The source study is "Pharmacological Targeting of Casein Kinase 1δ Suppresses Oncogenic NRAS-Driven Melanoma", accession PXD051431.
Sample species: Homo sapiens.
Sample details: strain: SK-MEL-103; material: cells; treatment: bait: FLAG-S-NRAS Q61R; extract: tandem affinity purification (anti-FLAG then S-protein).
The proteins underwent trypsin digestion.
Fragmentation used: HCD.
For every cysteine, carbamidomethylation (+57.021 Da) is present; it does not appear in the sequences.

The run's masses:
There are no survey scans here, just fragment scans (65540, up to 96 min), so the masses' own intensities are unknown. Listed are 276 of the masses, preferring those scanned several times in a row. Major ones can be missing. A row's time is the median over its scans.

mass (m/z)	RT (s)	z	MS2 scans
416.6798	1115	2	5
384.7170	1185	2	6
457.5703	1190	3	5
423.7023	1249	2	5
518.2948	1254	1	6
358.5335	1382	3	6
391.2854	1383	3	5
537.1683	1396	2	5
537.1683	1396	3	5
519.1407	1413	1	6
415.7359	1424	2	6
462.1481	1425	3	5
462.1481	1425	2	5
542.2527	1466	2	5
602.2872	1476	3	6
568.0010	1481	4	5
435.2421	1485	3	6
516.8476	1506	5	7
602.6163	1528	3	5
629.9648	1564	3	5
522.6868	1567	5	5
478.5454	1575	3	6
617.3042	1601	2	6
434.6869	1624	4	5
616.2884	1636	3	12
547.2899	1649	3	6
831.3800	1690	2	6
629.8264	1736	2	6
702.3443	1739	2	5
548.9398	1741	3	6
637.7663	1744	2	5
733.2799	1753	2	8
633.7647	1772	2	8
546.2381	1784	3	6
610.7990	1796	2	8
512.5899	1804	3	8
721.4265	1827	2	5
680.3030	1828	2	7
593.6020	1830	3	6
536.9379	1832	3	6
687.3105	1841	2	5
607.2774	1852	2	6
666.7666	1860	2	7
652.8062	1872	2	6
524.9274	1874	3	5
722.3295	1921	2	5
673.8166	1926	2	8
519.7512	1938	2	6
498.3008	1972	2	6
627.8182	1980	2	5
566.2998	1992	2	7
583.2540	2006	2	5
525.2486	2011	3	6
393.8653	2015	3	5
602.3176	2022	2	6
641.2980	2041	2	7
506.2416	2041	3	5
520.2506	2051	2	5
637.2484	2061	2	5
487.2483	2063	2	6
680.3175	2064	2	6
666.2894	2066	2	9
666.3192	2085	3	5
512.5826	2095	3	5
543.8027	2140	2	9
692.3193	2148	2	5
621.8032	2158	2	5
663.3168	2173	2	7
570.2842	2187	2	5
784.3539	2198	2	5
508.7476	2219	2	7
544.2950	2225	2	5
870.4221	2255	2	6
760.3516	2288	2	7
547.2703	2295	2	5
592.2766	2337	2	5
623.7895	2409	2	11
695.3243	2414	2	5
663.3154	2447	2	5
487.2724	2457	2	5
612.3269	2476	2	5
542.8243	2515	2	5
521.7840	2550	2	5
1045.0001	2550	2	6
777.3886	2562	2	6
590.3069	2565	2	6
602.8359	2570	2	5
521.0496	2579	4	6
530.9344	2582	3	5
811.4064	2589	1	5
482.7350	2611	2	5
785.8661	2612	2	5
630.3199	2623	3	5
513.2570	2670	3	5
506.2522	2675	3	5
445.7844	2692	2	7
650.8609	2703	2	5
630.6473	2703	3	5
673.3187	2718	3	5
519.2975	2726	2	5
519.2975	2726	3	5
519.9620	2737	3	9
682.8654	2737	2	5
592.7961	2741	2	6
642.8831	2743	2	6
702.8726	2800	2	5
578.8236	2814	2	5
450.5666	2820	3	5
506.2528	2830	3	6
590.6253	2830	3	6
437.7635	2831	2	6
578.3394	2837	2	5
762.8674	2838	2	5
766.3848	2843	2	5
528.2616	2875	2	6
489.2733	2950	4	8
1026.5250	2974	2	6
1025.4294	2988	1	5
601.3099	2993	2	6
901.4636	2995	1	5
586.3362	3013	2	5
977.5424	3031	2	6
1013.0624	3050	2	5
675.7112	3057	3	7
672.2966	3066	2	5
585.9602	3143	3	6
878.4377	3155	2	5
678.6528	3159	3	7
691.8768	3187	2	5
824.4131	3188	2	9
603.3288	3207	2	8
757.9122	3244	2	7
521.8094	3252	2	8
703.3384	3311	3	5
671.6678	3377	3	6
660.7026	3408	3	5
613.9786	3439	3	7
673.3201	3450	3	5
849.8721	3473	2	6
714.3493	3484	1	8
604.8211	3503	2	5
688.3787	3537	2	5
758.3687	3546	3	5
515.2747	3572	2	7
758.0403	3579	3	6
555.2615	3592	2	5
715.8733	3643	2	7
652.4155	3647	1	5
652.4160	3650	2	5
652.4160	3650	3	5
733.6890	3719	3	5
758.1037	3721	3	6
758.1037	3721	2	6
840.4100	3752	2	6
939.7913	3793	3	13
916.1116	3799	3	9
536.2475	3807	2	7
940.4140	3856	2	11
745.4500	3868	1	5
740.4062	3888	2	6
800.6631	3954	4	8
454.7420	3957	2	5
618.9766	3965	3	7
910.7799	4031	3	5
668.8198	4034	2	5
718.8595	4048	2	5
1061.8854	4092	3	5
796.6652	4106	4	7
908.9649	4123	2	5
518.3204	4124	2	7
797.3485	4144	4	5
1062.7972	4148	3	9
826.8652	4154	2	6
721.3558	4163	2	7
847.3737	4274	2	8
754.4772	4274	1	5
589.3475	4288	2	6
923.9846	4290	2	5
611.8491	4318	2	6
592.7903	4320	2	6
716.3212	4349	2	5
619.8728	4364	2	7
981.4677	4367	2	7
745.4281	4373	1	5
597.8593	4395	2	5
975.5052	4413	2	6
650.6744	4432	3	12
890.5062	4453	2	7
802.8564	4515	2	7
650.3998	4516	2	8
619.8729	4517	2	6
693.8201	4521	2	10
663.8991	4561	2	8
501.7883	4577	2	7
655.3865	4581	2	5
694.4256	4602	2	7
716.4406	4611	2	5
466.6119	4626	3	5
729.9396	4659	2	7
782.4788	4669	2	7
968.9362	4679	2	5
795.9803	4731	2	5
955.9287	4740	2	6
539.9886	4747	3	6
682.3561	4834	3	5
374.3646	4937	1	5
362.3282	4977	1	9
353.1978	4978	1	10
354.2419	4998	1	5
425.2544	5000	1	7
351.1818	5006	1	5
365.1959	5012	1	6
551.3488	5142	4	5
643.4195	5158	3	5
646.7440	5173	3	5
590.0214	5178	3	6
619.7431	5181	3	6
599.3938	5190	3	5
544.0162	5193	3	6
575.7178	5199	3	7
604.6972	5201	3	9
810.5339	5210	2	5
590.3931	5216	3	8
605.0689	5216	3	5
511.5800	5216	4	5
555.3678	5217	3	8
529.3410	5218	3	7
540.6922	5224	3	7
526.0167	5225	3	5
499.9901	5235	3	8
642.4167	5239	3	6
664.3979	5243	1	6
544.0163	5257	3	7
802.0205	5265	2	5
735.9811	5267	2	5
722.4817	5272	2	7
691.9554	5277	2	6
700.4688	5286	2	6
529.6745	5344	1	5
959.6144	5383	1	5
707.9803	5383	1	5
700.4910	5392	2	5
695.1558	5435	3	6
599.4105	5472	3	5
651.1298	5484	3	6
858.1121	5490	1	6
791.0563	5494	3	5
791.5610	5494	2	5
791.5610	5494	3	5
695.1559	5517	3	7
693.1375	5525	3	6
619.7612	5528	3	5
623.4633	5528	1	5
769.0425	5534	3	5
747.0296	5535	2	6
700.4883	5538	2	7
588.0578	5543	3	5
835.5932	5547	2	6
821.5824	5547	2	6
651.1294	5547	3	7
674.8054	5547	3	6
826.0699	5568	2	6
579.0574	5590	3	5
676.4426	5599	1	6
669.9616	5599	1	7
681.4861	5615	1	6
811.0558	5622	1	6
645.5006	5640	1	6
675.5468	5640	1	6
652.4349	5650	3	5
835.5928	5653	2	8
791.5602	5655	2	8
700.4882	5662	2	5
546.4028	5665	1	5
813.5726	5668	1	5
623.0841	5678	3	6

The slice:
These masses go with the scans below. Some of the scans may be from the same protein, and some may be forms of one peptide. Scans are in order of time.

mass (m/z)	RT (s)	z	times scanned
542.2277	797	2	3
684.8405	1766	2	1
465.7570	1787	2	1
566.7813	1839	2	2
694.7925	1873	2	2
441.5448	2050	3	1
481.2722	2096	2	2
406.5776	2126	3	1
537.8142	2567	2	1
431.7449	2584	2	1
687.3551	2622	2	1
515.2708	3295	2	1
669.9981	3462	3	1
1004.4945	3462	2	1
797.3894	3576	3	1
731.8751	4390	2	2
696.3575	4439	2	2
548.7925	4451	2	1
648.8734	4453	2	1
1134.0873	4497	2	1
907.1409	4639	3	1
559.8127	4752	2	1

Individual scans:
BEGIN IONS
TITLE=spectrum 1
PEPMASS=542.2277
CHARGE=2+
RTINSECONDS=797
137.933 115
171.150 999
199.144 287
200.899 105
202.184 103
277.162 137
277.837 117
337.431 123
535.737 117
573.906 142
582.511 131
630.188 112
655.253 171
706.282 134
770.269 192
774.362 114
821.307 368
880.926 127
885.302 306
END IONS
Best match: VVDDFNNNM[Oxidation] (uncertain, 45%)
From: Adenylate cyclase type 9 (ADCY9, O60503), if the peptide is right
Annotation: 655.253 (y5), 770.269 (y6), 885.302 (y7), 199.144 (b2), 706.282 (y6-CH4SO), 821.307 (y7-CH4SO), 171.150 (a2)

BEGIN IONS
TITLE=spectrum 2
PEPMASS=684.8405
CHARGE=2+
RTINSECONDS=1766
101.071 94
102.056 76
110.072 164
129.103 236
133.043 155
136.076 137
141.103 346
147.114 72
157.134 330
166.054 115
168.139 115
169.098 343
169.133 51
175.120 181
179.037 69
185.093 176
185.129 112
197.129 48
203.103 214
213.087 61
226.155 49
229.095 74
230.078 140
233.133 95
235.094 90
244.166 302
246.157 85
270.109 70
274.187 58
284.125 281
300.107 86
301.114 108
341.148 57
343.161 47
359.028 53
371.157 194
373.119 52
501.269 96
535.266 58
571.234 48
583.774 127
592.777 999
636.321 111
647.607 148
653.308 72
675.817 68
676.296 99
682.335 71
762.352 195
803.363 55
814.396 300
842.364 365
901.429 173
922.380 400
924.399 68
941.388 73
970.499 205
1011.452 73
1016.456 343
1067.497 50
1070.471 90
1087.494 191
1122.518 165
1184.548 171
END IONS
Best match: AIPADSPTDQEPK (secure, 99%)
From: Choline/ethanolamine transporter FLVCR1 (FLVCR1, Q9Y5Y0)
Annotation: 147.114 (y1), 244.166 (y2), 501.269 (y4), 814.396 (y7), 901.429 (y8), 1016.456 (y9), 1087.494 (y10), 1184.548 (y11), 592.777 (y11++), 185.129 (b2), 129.103 (y1-H2O), 226.155 (y2-H2O), 1070.471 (y10-NH3), 583.774 (y11-H2O++), 157.134 (a2), 284.125 (int(PAD)), 371.157 (int(PADS)), 571.234 (int(PTDQE)), 101.071 (Imm-Q), 102.056 (Imm-E)

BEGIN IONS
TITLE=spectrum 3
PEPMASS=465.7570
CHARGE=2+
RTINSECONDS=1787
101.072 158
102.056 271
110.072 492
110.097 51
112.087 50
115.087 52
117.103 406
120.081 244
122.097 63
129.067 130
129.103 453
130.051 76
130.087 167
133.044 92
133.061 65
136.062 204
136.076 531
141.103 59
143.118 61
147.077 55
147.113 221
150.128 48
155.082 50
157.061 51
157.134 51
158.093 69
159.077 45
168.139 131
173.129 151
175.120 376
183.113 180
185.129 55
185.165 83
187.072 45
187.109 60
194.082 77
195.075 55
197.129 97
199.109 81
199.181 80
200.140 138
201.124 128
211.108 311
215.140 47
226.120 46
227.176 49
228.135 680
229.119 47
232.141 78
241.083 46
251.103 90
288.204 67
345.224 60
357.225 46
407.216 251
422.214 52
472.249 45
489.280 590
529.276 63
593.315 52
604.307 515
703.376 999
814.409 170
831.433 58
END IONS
Best match: VQVDGSIGR (secure, 99%)
From: Adenylate cyclase type 9 (ADCY9, O60503)
Annotation: 175.120 (y1), 232.141 (y2), 345.224 (y3), 489.280 (y5), 604.307 (y6), 703.376 (y7), 831.433 (y8), 228.135 (b2), 158.093 (y1-NH3), 472.249 (y5-NH3), 814.409 (y8-NH3), 407.216 (y8-H2O++), 211.108 (b2-NH3), 200.140 (a2), 173.129 (int(SI-CO)), 183.113 (int(SI-H2O)), 201.124 (int(SI)), 101.072 (Imm-Q), 112.087 (Imm-R-NH3)

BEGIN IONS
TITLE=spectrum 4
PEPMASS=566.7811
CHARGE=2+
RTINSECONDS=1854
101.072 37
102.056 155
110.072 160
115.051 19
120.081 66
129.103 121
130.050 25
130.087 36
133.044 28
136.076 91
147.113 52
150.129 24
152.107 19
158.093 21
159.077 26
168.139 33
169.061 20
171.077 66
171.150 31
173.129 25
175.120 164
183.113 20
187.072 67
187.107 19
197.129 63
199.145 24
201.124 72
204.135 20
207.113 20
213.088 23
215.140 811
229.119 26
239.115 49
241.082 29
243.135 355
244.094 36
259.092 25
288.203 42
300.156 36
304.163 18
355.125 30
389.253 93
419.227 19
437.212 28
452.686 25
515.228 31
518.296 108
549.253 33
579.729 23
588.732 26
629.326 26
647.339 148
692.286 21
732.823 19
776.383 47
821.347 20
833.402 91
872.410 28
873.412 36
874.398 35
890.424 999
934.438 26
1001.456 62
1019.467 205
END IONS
Best match: LEGGEEETLR (secure, 99%)
From: Unconventional myosin-Ic (MYO1C, O00159)
Annotation: 175.120 (y1), 288.203 (y2), 389.253 (y3), 518.296 (y4), 647.339 (y5), 776.383 (y6), 833.402 (y7), 890.424 (y8), 1019.467 (y9), 243.135 (b2), 300.156 (b3), 158.093 (y1-NH3), 629.326 (y5-H2O), 872.410 (y8-H2O), 1001.456 (y9-H2O), 215.140 (a2), 115.051 (int(GG)), 159.077 (int(EG-CO)), 169.061 (int(EG-H2O)), 187.072 (int(EG)), 241.082 (int(EE-H2O)), 244.094 (int(EGG)), 259.092 (int(EE)), 102.056 (Imm-E)

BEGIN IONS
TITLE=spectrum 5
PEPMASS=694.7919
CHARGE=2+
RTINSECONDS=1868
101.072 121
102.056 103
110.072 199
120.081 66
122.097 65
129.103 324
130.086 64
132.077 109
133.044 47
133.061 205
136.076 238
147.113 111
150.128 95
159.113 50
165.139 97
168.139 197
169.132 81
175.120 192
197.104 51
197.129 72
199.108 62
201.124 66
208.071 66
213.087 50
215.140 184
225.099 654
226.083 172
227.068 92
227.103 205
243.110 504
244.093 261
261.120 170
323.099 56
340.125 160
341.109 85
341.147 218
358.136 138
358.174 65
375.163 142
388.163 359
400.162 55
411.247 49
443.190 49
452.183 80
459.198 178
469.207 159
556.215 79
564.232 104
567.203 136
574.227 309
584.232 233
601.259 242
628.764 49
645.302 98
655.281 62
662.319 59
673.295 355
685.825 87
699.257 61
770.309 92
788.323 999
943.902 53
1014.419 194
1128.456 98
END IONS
Best match: SHYADVDPENQN (secure, 99%)
From: Sodium-coupled neutral amino acid symporter 2 (SLC38A2, Q96QD8)
Annotation: 133.061 (y1), 261.120 (y2), 375.163 (y3), 601.259 (y5), 225.099 (b2), 388.163 (b3), 459.198 (b4), 574.227 (b5), 673.295 (b6), 788.323 (b7), 443.190 (b8++), 1014.419 (b9), 1128.456 (b10), 628.764 (b11++), 243.110 (y2-H2O), 244.093 (y2-NH3), 358.136 (y3-NH3), 584.232 (y5-NH3), 699.257 (y6-NH3), 556.215 (b5-H2O), 655.281 (b6-H2O), 770.309 (b7-H2O), 197.104 (a2), 645.302 (a6), 199.108 (int(PE-CO)), 213.087 (int(DP)), 227.103 (int(PE)), 341.147 (int(PEN)), 469.207 (int(PENQ)), 101.072 (Imm-Q), 102.056 (Imm-E), 110.072 (Imm-H), 136.076 (Imm-Y)

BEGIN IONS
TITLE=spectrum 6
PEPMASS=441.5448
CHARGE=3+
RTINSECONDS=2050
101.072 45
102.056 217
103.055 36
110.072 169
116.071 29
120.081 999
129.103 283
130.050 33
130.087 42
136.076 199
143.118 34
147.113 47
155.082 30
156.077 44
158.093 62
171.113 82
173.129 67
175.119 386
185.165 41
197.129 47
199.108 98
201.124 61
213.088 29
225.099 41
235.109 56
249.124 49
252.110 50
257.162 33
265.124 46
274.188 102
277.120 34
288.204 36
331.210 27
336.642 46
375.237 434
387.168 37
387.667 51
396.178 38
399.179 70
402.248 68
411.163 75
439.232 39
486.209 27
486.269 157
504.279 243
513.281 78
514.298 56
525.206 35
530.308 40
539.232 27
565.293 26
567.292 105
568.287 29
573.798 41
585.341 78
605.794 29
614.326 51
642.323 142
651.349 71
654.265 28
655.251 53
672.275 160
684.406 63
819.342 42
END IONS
Best match: FNHSADFETVR (secure, 99%)
From: Actin-related protein 2 (ACTR2, P61160)
Annotation: 175.119 (y1), 274.188 (y2), 375.237 (y3), 504.279 (y4), 651.349 (y5), 399.179 (b3), 486.209 (b4), 672.275 (b6), 336.642 (b6++), 819.342 (b7), 158.093 (y1-NH3), 257.162 (y2-NH3), 486.269 (y4-H2O), 654.265 (b6-H2O), 655.251 (b6-NH3), 173.129 (int(TV-CO)), 201.124 (int(TV)), 225.099 (int(HS)), 249.124 (int(FE-CO)), 252.110 (int(NH)), 277.120 (int(FE)), 411.163 (int(HSAD)), 102.056 (Imm-E), 110.072 (Imm-H), 120.081 (Imm-F)

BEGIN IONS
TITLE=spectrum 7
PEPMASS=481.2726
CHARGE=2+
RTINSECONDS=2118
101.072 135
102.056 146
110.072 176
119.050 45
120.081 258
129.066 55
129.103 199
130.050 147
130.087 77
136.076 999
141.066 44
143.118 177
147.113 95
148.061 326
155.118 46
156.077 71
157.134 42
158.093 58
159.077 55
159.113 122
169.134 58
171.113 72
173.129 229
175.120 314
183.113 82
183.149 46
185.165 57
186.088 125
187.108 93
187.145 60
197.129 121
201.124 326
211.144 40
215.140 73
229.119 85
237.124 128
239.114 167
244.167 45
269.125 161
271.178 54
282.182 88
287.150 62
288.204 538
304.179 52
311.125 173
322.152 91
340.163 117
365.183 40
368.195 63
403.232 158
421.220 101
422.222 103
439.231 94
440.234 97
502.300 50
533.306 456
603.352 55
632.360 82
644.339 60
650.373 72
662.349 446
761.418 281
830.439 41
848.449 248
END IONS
Best match: LSVEGSTLR (secure, 99%)
From: Unconventional myosin-Ic (MYO1C, O00159)
Annotation: 175.120 (y1), 288.204 (y2), 533.306 (y5), 662.349 (y6), 761.418 (y7), 848.449 (y8), 201.124 (b2), 158.093 (y1-NH3), 271.178 (y2-NH3), 644.339 (y6-H2O), 830.439 (y8-H2O), 183.113 (b2-H2O), 282.182 (b3-H2O), 173.129 (a2), 102.056 (Imm-E)

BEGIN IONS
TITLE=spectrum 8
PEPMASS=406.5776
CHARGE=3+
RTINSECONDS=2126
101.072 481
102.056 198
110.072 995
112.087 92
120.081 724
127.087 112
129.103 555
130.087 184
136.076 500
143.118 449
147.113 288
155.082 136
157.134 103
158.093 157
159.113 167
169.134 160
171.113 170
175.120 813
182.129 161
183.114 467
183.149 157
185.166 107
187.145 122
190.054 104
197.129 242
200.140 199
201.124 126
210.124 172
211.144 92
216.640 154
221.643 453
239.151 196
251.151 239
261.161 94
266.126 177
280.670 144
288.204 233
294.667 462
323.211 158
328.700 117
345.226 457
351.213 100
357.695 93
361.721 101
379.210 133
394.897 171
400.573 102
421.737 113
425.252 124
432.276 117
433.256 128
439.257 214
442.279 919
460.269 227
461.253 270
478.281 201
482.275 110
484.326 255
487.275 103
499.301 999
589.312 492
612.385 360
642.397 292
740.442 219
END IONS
Best match: QVIHQLGPGLR (secure, 99%)
From: Mitochondrial import receptor subunit TOM40 homolog (TOMM40, O96008)
Annotation: 175.120 (y1), 288.204 (y2), 345.226 (y3), 442.279 (y4), 221.643 (y4++), 499.301 (y5), 612.385 (y6), 740.442 (y7), 439.257 (y8++), 478.281 (b4), 158.093 (y1-NH3), 425.252 (y4-NH3), 482.275 (y5-NH3), 210.124 (b2-H2O), 323.211 (b3-H2O), 460.269 (b4-H2O), 461.253 (b4-NH3), 589.312 (b5-NH3), 294.667 (b5-H2O++), 351.213 (b6-H2O++), 101.072 (a1), 200.140 (a2), 400.573 (precursor-H2O+++), 127.087 (int(GP-CO)), 143.118 (int(LG-CO)), 155.082 (int(GP)), 171.113 (int(LG)), 251.151 (int(IH)), 266.126 (int(HQ)), 379.210 (int(IHQ)), 110.072 (Imm-H), 112.087 (Imm-R-NH3)

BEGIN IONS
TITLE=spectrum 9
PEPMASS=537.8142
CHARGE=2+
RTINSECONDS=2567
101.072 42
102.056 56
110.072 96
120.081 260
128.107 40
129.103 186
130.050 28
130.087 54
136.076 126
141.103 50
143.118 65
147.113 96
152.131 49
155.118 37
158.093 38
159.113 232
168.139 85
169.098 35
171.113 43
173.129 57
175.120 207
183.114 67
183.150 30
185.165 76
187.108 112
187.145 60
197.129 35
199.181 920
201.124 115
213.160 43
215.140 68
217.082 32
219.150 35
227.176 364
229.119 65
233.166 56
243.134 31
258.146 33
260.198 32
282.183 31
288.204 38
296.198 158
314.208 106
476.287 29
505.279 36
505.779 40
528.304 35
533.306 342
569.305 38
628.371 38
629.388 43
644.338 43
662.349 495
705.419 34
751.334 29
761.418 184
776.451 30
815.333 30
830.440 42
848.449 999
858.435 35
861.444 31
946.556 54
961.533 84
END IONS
Compared with scan 7, the neutral mass is about 113.08 Da heavier. Recurring here: that scan's y1, y2, y5, y6, y7 and y8. Shifted by that mass: scan 7's b2 to 314.208 (b3 here).
Best match: LLSVEGSTLR (secure, 99%)
From: Unconventional myosin-Ic (MYO1C, O00159)
Annotation: 175.120 (y1), 288.204 (y2), 476.287 (y4), 533.306 (y5), 662.349 (y6), 761.418 (y7), 848.449 (y8), 961.533 (y9), 227.176 (b2), 314.208 (b3), 158.093 (y1-NH3), 644.338 (y6-H2O), 830.440 (y8-H2O), 296.198 (b3-H2O), 199.181 (a2), 159.113 (int(SV-CO)), 169.098 (int(SV-H2O)), 173.129 (int(LS-CO)), 183.114 (int(LS-H2O)), 187.108 (int(SV)), 187.145 (int(TL-CO)), 197.129 (int(TL-H2O)), 201.124 (int(LS)), 215.140 (int(TL)), 229.119 (int(VE)), 102.056 (Imm-E)

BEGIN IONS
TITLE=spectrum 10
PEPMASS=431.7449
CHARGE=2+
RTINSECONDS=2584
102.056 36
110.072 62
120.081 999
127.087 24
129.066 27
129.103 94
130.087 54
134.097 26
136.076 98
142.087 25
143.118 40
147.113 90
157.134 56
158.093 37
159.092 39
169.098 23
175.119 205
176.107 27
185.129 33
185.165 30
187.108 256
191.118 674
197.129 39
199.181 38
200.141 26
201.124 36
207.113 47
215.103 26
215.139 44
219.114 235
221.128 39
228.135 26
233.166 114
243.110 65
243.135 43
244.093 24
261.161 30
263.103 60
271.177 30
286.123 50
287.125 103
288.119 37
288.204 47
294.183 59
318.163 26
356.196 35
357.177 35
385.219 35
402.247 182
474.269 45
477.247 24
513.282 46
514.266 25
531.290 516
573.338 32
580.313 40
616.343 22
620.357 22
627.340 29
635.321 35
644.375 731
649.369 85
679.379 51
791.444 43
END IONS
Best match: AFIENLR (secure, 99%)
From: Unconventional myosin-Ic (MYO1C, O00159)
Annotation: 175.119 (y1), 288.204 (y2), 402.247 (y3), 531.290 (y4), 644.375 (y5), 791.444 (y6), 219.114 (b2), 158.093 (y1-NH3), 271.177 (y2-NH3), 385.219 (y3-NH3), 513.282 (y4-H2O), 514.266 (y4-NH3), 191.118 (a2), 200.141 (int(NL-CO)), 215.139 (int(IE-CO)), 228.135 (int(NL)), 233.166 (int(FI-CO)), 243.135 (int(IE)), 244.093 (int(EN)), 261.161 (int(FI)), 357.177 (int(IEN)), 102.056 (Imm-E), 120.081 (Imm-F)

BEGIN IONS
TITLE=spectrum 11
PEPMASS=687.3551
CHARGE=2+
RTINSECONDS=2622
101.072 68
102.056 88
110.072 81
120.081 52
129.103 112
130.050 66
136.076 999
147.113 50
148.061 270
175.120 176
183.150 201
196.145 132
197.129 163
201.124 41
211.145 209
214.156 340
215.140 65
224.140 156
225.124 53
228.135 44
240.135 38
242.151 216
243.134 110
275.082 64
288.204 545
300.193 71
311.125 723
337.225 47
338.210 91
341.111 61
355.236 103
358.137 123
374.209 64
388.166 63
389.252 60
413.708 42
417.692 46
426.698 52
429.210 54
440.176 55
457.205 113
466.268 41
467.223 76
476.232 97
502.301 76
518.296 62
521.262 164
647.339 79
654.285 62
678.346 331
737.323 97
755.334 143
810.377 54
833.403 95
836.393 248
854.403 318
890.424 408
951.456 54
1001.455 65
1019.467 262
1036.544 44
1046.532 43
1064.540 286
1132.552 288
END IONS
Compared with scan 4, the neutral mass is about 241.15 Da heavier. The peaks in common include that scan's y1, y2, y3, y4, y5, y7, y8 and y9.
Best match: QLLEGGEEETLR (secure, 99%)
From: Unconventional myosin-Ic (MYO1C, O00159)
Annotation: 175.120 (y1), 288.204 (y2), 389.252 (y3), 518.296 (y4), 647.339 (y5), 833.403 (y7), 890.424 (y8), 1019.467 (y9), 1132.552 (y10), 242.151 (b2), 355.236 (b3), 1001.455 (y9-H2O), 224.140 (b2-H2O), 225.124 (b2-NH3), 337.225 (b3-H2O), 338.210 (b3-NH3), 466.268 (b4-H2O), 101.072 (a1), 214.156 (a2), 678.346 (precursor-H2O++), 102.056 (Imm-E)

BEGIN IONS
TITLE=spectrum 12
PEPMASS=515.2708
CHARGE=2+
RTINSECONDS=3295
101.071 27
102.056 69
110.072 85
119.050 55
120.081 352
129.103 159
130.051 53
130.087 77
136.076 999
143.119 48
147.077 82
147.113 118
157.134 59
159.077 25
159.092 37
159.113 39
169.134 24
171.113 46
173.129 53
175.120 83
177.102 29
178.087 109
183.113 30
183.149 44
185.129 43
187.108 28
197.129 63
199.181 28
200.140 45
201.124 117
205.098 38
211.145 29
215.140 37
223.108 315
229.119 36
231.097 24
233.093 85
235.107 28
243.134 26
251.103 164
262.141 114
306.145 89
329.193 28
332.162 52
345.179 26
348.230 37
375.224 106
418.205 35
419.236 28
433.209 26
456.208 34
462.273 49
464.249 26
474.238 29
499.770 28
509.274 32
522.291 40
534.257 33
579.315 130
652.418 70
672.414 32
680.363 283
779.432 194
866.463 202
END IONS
Best match: YSVTGFLDK (secure, 99%)
From: Unconventional myosin-Ic (MYO1C, O00159)
Annotation: 147.113 (y1), 262.141 (y2), 375.224 (y3), 522.291 (y4), 579.315 (y5), 680.363 (y6), 779.432 (y7), 866.463 (y8), 251.103 (b2), 129.103 (y1-H2O), 130.087 (y1-NH3), 233.093 (b2-H2O), 332.162 (b3-H2O), 433.209 (b4-H2O), 223.108 (a2), 159.077 (int(TG)), 159.113 (int(SV-CO)), 173.129 (int(VT-CO)), 177.102 (int(GF-CO)), 183.113 (int(VT-H2O)), 187.108 (int(SV)), 201.124 (int(VT)), 205.098 (int(GF)), 229.119 (int(LD)), 306.145 (int(TGF)), 345.179 (int(SVTG)), 120.081 (Imm-F), 136.076 (Imm-Y)

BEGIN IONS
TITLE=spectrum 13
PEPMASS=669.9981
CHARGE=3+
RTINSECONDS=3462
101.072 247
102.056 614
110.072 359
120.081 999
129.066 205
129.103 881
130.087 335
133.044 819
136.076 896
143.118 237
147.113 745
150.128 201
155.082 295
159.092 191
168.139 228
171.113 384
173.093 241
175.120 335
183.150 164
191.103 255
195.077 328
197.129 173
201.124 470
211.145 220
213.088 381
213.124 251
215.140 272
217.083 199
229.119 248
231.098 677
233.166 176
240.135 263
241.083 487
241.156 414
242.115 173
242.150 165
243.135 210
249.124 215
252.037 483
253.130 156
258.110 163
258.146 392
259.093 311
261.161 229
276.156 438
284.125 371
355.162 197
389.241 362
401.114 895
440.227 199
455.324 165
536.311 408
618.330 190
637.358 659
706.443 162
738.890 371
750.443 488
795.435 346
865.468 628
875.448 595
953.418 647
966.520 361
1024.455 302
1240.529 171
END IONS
Best match: EECLRPGEATDLTFLEK (secure, 99%)
From: Unconventional myosin-Ic (MYO1C, O00159)
Annotation: 147.113 (y1), 276.156 (y2), 389.241 (y3), 536.311 (y4), 637.358 (y5), 750.443 (y6), 865.468 (y7), 966.520 (y8), 738.890 (y13++), 795.435 (y14++), 875.448 (y15++), 259.093 (b2), 129.103 (y1-H2O), 130.087 (y1-NH3), 258.146 (y2-H2O), 241.083 (b2-H2O), 401.114 (b3-H2O), 953.418 (b8-H2O), 1024.455 (b9-H2O), 1240.529 (b11-H2O), 102.056 (a1), 231.098 (a2), 155.082 (int(PG)), 173.093 (int(AT)), 197.129 (int(LT-H2O)), 201.124 (int(DL-CO)), 215.140 (int(LT)), 217.083 (int(TD)), 229.119 (int(DL)), 233.166 (int(FL-CO)), 243.135 (int(LE)), 249.124 (int(TF)), 258.110 (int(GEA)), 261.161 (int(FL)), 284.125 (int(PGE)), 355.162 (int(PGEA)), 440.227 (int(RPGE)), 120.081 (Imm-F), 133.044 (Imm-C(cam))

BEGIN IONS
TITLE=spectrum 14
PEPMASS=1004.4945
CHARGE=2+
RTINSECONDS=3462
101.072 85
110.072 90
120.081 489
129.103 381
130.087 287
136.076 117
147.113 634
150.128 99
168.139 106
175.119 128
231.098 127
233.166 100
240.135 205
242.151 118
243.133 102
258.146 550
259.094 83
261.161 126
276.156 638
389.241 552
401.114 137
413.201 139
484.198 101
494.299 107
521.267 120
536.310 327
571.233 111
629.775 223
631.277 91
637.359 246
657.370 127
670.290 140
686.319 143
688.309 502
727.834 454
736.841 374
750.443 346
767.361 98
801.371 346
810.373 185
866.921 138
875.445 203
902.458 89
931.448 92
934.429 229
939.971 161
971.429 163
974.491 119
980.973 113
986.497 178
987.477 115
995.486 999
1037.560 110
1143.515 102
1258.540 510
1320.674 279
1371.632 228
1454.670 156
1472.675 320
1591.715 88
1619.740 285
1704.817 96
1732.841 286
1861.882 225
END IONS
The same neutral mass as scan 13, in a different charge state and at about the same time. Recurring here: that scan's b2, y1, y2, y3, y4, y5, y6 and y15++.
Best match: EECLRPGEATDLTFLEK (secure, 99%)
From: Unconventional myosin-Ic (MYO1C, O00159)
Annotation: 147.113 (y1), 276.156 (y2), 389.241 (y3), 536.310 (y4), 637.359 (y5), 750.443 (y6), 1037.560 (y9), 1320.674 (y12), 875.445 (y15++), 939.971 (y16++), 259.094 (b2), 688.309 (b5), 971.429 (b8), 1143.515 (b10), 1258.540 (b11), 629.775 (b11++), 1371.632 (b12), 686.319 (b12++), 1472.675 (b13), 736.841 (b13++), 1619.740 (b14), 810.373 (b14++), 1732.841 (b15), 866.921 (b15++), 1861.882 (b16), 931.448 (b16++), 129.103 (y1-H2O), 130.087 (y1-NH3), 258.146 (y2-H2O), 401.114 (b3-H2O), 767.361 (b6-H2O), 1454.670 (b13-H2O), 727.834 (b13-H2O++), 801.371 (b14-H2O++), 231.098 (a2), 995.486 (precursor-H2O++), 233.166 (int(FL-CO)), 243.133 (int(LE)), 261.161 (int(FL)), 120.081 (Imm-F)

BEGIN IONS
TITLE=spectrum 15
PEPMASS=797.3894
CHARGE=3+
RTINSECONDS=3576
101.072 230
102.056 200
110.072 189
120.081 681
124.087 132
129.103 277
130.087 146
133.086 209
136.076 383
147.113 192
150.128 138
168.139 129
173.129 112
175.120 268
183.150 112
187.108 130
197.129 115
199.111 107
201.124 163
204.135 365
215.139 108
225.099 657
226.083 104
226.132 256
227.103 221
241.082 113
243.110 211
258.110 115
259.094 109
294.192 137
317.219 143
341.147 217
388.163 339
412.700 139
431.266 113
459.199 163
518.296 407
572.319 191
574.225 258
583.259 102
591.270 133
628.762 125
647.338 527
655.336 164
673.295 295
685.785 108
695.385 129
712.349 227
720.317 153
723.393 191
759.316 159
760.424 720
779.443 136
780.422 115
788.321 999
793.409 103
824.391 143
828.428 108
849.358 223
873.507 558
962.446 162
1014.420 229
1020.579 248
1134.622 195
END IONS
Compared with scan 5, the neutral mass is about 1001.58 Da heavier. Shared peaks include that scan's b2, b3, b4, b5, b6, b7, b9 and b11++. Shifted by that mass: scan 5's y1 to 1134.622 (y10 here).
Best match: SHYADVDPENQNFLLESNLGK (secure, 99%)
From: Sodium-coupled neutral amino acid symporter 2 (SLC38A2, Q96QD8)
Annotation: 147.113 (y1), 204.135 (y2), 317.219 (y3), 431.266 (y4), 518.296 (y5), 647.338 (y6), 760.424 (y7), 873.507 (y8), 1020.579 (y9), 1134.622 (y10), 225.099 (b2), 388.163 (b3), 459.199 (b4), 574.225 (b5), 673.295 (b6), 788.321 (b7), 1014.420 (b9), 628.762 (b11++), 685.785 (b12++), 759.316 (b13++), 129.103 (y1-H2O), 130.087 (y1-NH3), 187.108 (y2-NH3), 793.409 (y14-NH3++), 227.103 (int(PE)), 243.110 (int(NQ)), 341.147 (int(PEN)), 101.072 (Imm-Q), 102.056 (Imm-E), 110.072 (Imm-H), 120.081 (Imm-F), 136.076 (Imm-Y)

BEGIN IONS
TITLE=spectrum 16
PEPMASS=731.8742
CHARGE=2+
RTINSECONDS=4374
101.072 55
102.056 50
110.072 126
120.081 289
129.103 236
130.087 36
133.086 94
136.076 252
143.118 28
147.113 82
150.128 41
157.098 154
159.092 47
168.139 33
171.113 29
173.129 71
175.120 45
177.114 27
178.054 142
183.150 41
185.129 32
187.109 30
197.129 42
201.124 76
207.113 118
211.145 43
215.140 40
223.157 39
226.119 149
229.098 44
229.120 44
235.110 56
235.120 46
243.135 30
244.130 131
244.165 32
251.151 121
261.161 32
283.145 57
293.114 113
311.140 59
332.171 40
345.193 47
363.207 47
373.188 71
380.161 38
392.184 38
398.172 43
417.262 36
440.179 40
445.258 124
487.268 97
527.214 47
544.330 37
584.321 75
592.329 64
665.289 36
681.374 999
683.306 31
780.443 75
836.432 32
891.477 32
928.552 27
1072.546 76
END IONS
Best match: GVSFYEVPPHLFA (secure, 99%)
From: Unconventional myosin-Ic (MYO1C, O00159)
Annotation: 487.268 (y4), 584.321 (y5), 681.374 (y6), 780.443 (y7), 1072.546 (y9), 157.098 (b2), 244.130 (b3), 683.306 (b6), 891.477 (y8-H2O), 226.119 (b3-H2O), 373.188 (b4-H2O), 665.289 (b6-H2O), 129.103 (a2), 187.109 (int(VS)), 197.129 (int(VP)), 201.124 (int(EV-CO)), 207.113 (int(SF-CO)), 223.157 (int(HL-CO)), 229.120 (int(EV)), 235.110 (int(SF)), 235.120 (int(PH)), 251.151 (int(HL)), 261.161 (int(LF)), 283.145 (int(FY-CO)), 293.114 (int(YE)), 311.140 (int(FY)), 332.171 (int(PPH)), 380.161 (int(SFY-H2O)), 392.184 (int(YEV)), 398.172 (int(SFY)), 445.258 (int(PPHL)), 527.214 (int(SFYE)), 592.329 (int(PPHLF)), 102.056 (Imm-E), 110.072 (Imm-H), 120.081 (Imm-F), 136.076 (Imm-Y)

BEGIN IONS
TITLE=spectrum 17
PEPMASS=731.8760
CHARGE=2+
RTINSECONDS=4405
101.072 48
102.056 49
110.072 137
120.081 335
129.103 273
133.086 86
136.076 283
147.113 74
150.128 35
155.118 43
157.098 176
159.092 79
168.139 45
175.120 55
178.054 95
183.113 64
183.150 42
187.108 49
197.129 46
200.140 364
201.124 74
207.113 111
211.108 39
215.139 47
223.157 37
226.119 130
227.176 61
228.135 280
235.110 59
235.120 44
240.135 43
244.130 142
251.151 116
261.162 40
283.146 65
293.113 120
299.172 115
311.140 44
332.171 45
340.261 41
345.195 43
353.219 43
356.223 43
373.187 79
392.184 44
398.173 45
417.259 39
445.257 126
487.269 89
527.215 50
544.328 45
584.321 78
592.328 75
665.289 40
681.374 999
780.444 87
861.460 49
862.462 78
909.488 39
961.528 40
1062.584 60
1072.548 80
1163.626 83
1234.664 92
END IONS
Same precursor as scan 16. Recurring here: scan 16's b2, b3, y4, y5, y6, y7 and y9.
Best match: GVSFYEVPPHLFA (secure, 99%)
From: Unconventional myosin-Ic (MYO1C, O00159)
Annotation: 487.269 (y4), 584.321 (y5), 681.374 (y6), 780.444 (y7), 909.488 (y8), 1072.548 (y9), 157.098 (b2), 244.130 (b3), 226.119 (b3-H2O), 373.187 (b4-H2O), 665.289 (b6-H2O), 129.103 (a2), 187.108 (int(VS)), 197.129 (int(VP)), 207.113 (int(SF-CO)), 223.157 (int(HL-CO)), 235.110 (int(SF)), 235.120 (int(PH)), 251.151 (int(HL)), 261.162 (int(LF)), 283.146 (int(FY-CO)), 293.113 (int(YE)), 311.140 (int(FY)), 332.171 (int(PPH)), 392.184 (int(YEV)), 398.173 (int(SFY)), 445.257 (int(PPHL)), 527.215 (int(SFYE)), 592.328 (int(PPHLF)), 102.056 (Imm-E), 110.072 (Imm-H), 120.081 (Imm-F), 136.076 (Imm-Y)

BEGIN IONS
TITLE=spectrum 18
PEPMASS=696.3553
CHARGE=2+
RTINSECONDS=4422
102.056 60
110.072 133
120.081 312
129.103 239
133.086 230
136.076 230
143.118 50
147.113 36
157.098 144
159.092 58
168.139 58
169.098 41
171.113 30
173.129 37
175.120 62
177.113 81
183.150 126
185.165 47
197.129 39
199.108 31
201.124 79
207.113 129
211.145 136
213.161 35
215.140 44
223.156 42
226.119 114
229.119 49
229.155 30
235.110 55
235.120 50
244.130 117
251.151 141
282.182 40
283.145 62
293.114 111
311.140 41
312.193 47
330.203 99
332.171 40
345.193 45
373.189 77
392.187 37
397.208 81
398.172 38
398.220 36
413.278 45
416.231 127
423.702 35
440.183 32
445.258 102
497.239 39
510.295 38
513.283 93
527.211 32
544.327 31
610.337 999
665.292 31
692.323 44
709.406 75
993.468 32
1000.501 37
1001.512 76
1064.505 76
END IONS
Relative to scan 16, this peptide measures about 71.04 Da lighter. Recurring here: that scan's b2 and b3. Shifted by that mass: that scan's y4 to 416.231 (y3 here), y5 to 513.283 (y4 here), y6 to 610.337 (y5 here), y7 to 709.406 (y6 here), y9 to 1001.512 (y8 here).
Best match: GVSFYEVPPHLF (secure, 99%)
From: Unconventional myosin-Ic (MYO1C, O00159)
Annotation: 416.231 (y3), 513.283 (y4), 610.337 (y5), 709.406 (y6), 1001.512 (y8), 157.098 (b2), 244.130 (b3), 398.220 (y3-H2O), 226.119 (b3-H2O), 373.189 (b4-H2O), 665.292 (b6-H2O), 129.103 (a2), 197.129 (int(VP)), 201.124 (int(EV-CO)), 207.113 (int(SF-CO)), 223.156 (int(HL-CO)), 229.119 (int(EV)), 235.110 (int(SF)), 235.120 (int(PH)), 251.151 (int(HL)), 283.145 (int(FY-CO)), 293.114 (int(YE)), 311.140 (int(FY)), 332.171 (int(PPH)), 398.172 (int(SFY)), 440.183 (int(FYE)), 445.258 (int(PPHL)), 497.239 (int(VSFY)), 102.056 (Imm-E), 110.072 (Imm-H), 120.081 (Imm-F), 136.076 (Imm-Y)

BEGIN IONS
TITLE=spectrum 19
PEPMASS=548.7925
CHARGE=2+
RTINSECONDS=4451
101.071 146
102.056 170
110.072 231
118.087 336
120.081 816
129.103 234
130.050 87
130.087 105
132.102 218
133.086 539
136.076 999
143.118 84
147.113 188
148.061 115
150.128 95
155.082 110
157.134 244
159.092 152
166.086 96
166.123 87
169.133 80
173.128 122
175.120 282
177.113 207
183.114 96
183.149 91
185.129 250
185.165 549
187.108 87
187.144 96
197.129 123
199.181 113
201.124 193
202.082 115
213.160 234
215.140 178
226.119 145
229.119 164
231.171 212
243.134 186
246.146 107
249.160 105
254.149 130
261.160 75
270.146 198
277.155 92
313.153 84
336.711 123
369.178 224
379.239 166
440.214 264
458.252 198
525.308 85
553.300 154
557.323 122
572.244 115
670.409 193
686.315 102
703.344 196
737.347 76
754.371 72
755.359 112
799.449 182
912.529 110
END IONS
Best match: NPQSYLYLV (favoured, 65%)
From: Unconventional myosin-Ic (MYO1C, O00159), if the peptide is right
Annotation: 118.087 (y1), 231.171 (y2), 703.344 (b6), 213.160 (y2-H2O), 572.244 (b5-H2O), 686.315 (b6-NH3), 101.071 (Imm-Q), 136.076 (Imm-Y)

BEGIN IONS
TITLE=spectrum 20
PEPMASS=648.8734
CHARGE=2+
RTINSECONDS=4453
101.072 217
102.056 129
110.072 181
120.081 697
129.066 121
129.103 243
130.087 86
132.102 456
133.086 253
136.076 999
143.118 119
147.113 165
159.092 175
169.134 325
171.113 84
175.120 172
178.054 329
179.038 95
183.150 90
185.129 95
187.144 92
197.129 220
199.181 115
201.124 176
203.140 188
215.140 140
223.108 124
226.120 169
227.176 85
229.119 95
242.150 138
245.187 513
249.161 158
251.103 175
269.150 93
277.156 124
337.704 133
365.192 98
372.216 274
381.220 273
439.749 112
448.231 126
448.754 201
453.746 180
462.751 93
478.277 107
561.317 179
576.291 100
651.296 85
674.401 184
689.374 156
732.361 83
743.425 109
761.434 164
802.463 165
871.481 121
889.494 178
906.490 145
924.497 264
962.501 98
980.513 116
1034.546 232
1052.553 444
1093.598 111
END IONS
Best match: GAPVGGHILSYLL (secure, 99%)
From: Unconventional myosin-Ic (MYO1C, O00159)
Annotation: 132.102 (y1), 245.187 (y2), 129.066 (b2), 226.120 (b3), 576.291 (b7), 689.374 (b8), 802.463 (b9), 889.494 (b10), 1052.553 (b11), 227.176 (y2-H2O), 871.481 (b10-H2O), 1034.546 (b11-H2O), 101.072 (a2), 365.192 (int(GGHI)), 448.231 (int(PVGGH)), 561.317 (int(PVGGHI)), 110.072 (Imm-H), 136.076 (Imm-Y)

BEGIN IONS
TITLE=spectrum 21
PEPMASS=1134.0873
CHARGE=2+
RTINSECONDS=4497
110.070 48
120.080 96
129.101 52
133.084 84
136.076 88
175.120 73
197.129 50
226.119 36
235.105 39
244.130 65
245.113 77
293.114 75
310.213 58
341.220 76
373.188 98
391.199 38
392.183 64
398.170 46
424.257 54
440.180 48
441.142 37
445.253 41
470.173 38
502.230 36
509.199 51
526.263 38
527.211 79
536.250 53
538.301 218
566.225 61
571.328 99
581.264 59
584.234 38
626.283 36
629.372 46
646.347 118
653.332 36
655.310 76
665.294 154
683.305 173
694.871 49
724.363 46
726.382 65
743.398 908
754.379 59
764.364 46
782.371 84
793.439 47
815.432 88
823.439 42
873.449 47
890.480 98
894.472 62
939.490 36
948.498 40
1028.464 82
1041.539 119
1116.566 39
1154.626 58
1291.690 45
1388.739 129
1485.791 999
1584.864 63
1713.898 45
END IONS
Against scan 17, this peptide measures about 804.42 Da heavier. The peaks in common include scan 17's b3. Moved by the same mass: scan 17's y4 to 1291.690 (y11 here), y5 to 1388.739 (y12 here), y6 to 1485.791 (y13 here), y7 to 1584.864 (y14 here), y8 to 1713.898 (y15 here).
Best match: GVSFYEVPPHLFAVADTVYR (secure, 99%)
From: Unconventional myosin-Ic (MYO1C, O00159)
Annotation: 175.120 (y1), 538.301 (y4), 653.332 (y5), 724.363 (y6), 823.439 (y7), 894.472 (y8), 1041.539 (y9), 1154.626 (y10), 1291.690 (y11), 646.347 (y11++), 1388.739 (y12), 694.871 (y12++), 1485.791 (y13), 743.398 (y13++), 1584.864 (y14), 1713.898 (y15), 244.130 (b3), 391.199 (b4), 683.305 (b6), 782.371 (b7), 226.119 (b3-H2O), 373.188 (b4-H2O), 536.250 (b5-H2O), 665.294 (b6-H2O), 764.364 (b7-H2O), 129.101 (a2), 655.310 (a6), 754.379 (a7), 197.129 (int(VP)), 293.114 (int(YE)), 392.183 (int(YEV)), 398.170 (int(SFY)), 440.180 (int(FYE)), 110.070 (Imm-H), 120.080 (Imm-F), 136.076 (Imm-Y)

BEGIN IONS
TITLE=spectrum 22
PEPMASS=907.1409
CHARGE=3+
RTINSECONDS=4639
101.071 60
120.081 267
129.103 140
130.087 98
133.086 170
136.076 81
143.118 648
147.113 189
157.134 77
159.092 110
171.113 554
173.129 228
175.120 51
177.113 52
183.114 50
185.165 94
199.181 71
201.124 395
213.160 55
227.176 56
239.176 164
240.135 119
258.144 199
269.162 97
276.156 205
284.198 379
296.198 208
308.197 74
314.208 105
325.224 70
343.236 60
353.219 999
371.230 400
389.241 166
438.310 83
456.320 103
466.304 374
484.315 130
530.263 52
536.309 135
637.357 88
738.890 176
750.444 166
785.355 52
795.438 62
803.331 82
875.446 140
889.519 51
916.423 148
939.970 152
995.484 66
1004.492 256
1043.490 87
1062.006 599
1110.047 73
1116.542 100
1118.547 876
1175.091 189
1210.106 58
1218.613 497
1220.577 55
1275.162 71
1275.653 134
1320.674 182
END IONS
Compared with scan 14, the neutral mass is about 711.43 Da heavier. Recurring here: that scan's y2, y3, y4, y5, y6, y12, y15++ and y16++.
Best match: GIISILDEECLRPGEATDLTFLEK (secure, 99%)
From: Unconventional myosin-Ic (MYO1C, O00159)
Annotation: 147.113 (y1), 276.156 (y2), 389.241 (y3), 536.309 (y4), 637.357 (y5), 750.444 (y6), 1320.674 (y12), 738.890 (y13++), 795.438 (y14++), 875.446 (y15++), 939.970 (y16++), 1004.492 (y17++), 1062.006 (y18++), 1118.547 (y19++), 1175.091 (y20++), 1218.613 (y21++), 171.113 (b2), 284.198 (b3), 371.230 (b4), 484.315 (b5), 129.103 (y1-H2O), 130.087 (y1-NH3), 258.144 (y2-H2O), 995.484 (y17-H2O++), 353.219 (b4-H2O), 466.304 (b5-H2O), 143.118 (a2), 343.236 (a4), 456.320 (a5), 173.129 (int(IS-CO)), 183.114 (int(IS-H2O)), 199.181 (int(II-CO)), 201.124 (int(IS)), 227.176 (int(II)), 296.198 (int(IIS-H2O)), 314.208 (int(IIS)), 120.081 (Imm-F)

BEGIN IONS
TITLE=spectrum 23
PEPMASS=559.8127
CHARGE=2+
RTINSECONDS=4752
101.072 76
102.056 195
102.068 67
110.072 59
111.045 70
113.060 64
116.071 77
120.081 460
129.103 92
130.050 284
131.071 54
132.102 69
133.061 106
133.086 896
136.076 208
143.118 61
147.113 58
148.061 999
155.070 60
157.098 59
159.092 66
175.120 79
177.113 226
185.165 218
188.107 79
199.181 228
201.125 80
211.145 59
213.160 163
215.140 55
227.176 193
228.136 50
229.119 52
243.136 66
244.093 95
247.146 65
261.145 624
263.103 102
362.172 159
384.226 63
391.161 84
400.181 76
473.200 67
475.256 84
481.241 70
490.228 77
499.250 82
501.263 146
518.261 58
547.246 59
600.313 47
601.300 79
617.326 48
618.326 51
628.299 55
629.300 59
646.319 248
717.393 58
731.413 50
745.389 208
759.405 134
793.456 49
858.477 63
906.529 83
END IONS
Best match: VGVQDFVLLE (secure, 99%)
From: Unconventional myosin-Ic (MYO1C, O00159)
Annotation: 148.061 (y1), 261.145 (y2), 157.098 (b2), 384.226 (b4), 499.250 (b5), 646.319 (b6), 745.389 (b7), 858.477 (b8), 130.050 (y1-H2O), 243.136 (y2-H2O), 481.241 (b5-H2O), 629.300 (b6-NH3), 129.103 (a2), 618.326 (a6), 717.393 (a7), 362.172 (int(DFV)), 391.161 (int(QDF)), 400.181 (int(GVQD)), 475.256 (int(DFVL)), 490.228 (int(VQDF)), 101.072 (Imm-Q), 102.056 (Imm-E), 120.081 (Imm-F)

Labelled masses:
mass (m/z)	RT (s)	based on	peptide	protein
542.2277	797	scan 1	VVDDFNNNM[Oxidation] (only a guess)	ADCY9, if the peptide is right
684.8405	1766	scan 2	AIPADSPTDQEPK	FLVCR1
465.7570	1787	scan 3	VQVDGSIGR	ADCY9
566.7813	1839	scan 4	LEGGEEETLR	MYO1C
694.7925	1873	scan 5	SHYADVDPENQN	SLC38A2
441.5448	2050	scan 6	FNHSADFETVR	ACTR2
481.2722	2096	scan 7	LSVEGSTLR	MYO1C
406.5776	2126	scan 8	QVIHQLGPGLR	TOMM40
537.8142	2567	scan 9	LLSVEGSTLR	MYO1C
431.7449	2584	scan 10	AFIENLR	MYO1C
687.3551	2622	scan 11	QLLEGGEEETLR	MYO1C
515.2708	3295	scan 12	YSVTGFLDK	MYO1C
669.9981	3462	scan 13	EECLRPGEATDLTFLEK	MYO1C
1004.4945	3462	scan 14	EECLRPGEATDLTFLEK	MYO1C
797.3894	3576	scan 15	SHYADVDPENQNFLLESNLGK	SLC38A2
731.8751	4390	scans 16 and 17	GVSFYEVPPHLFA	MYO1C
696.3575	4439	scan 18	GVSFYEVPPHLF	MYO1C
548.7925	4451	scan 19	NPQSYLYLV (uncertain)	MYO1C, if the peptide is right
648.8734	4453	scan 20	GAPVGGHILSYLL	MYO1C
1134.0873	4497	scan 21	GVSFYEVPPHLFAVADTVYR	MYO1C
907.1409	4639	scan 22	GIISILDEECLRPGEATDLTFLEK	MYO1C
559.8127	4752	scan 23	VGVQDFVLLE	MYO1C

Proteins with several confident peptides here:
- Scans 4, 7, 9, 10, 11, 12, 13, 14, 16, 17, 18, 20, 21, 22 and 23: 13 peptides of Unconventional myosin-Ic (MYO1C, O00159). These scans cover residues 46-55, 62-68, 106-125, 210-222, 242-253, 341-350, 489-512 and 553-561 of its 1063 residues. Scan 19 may belong here too.
- Scans 5 and 15: 2 peptides of Sodium-coupled neutral amino acid symporter 2 (SLC38A2, Q96QD8). These scans cover residues 39-59 of its 506 residues.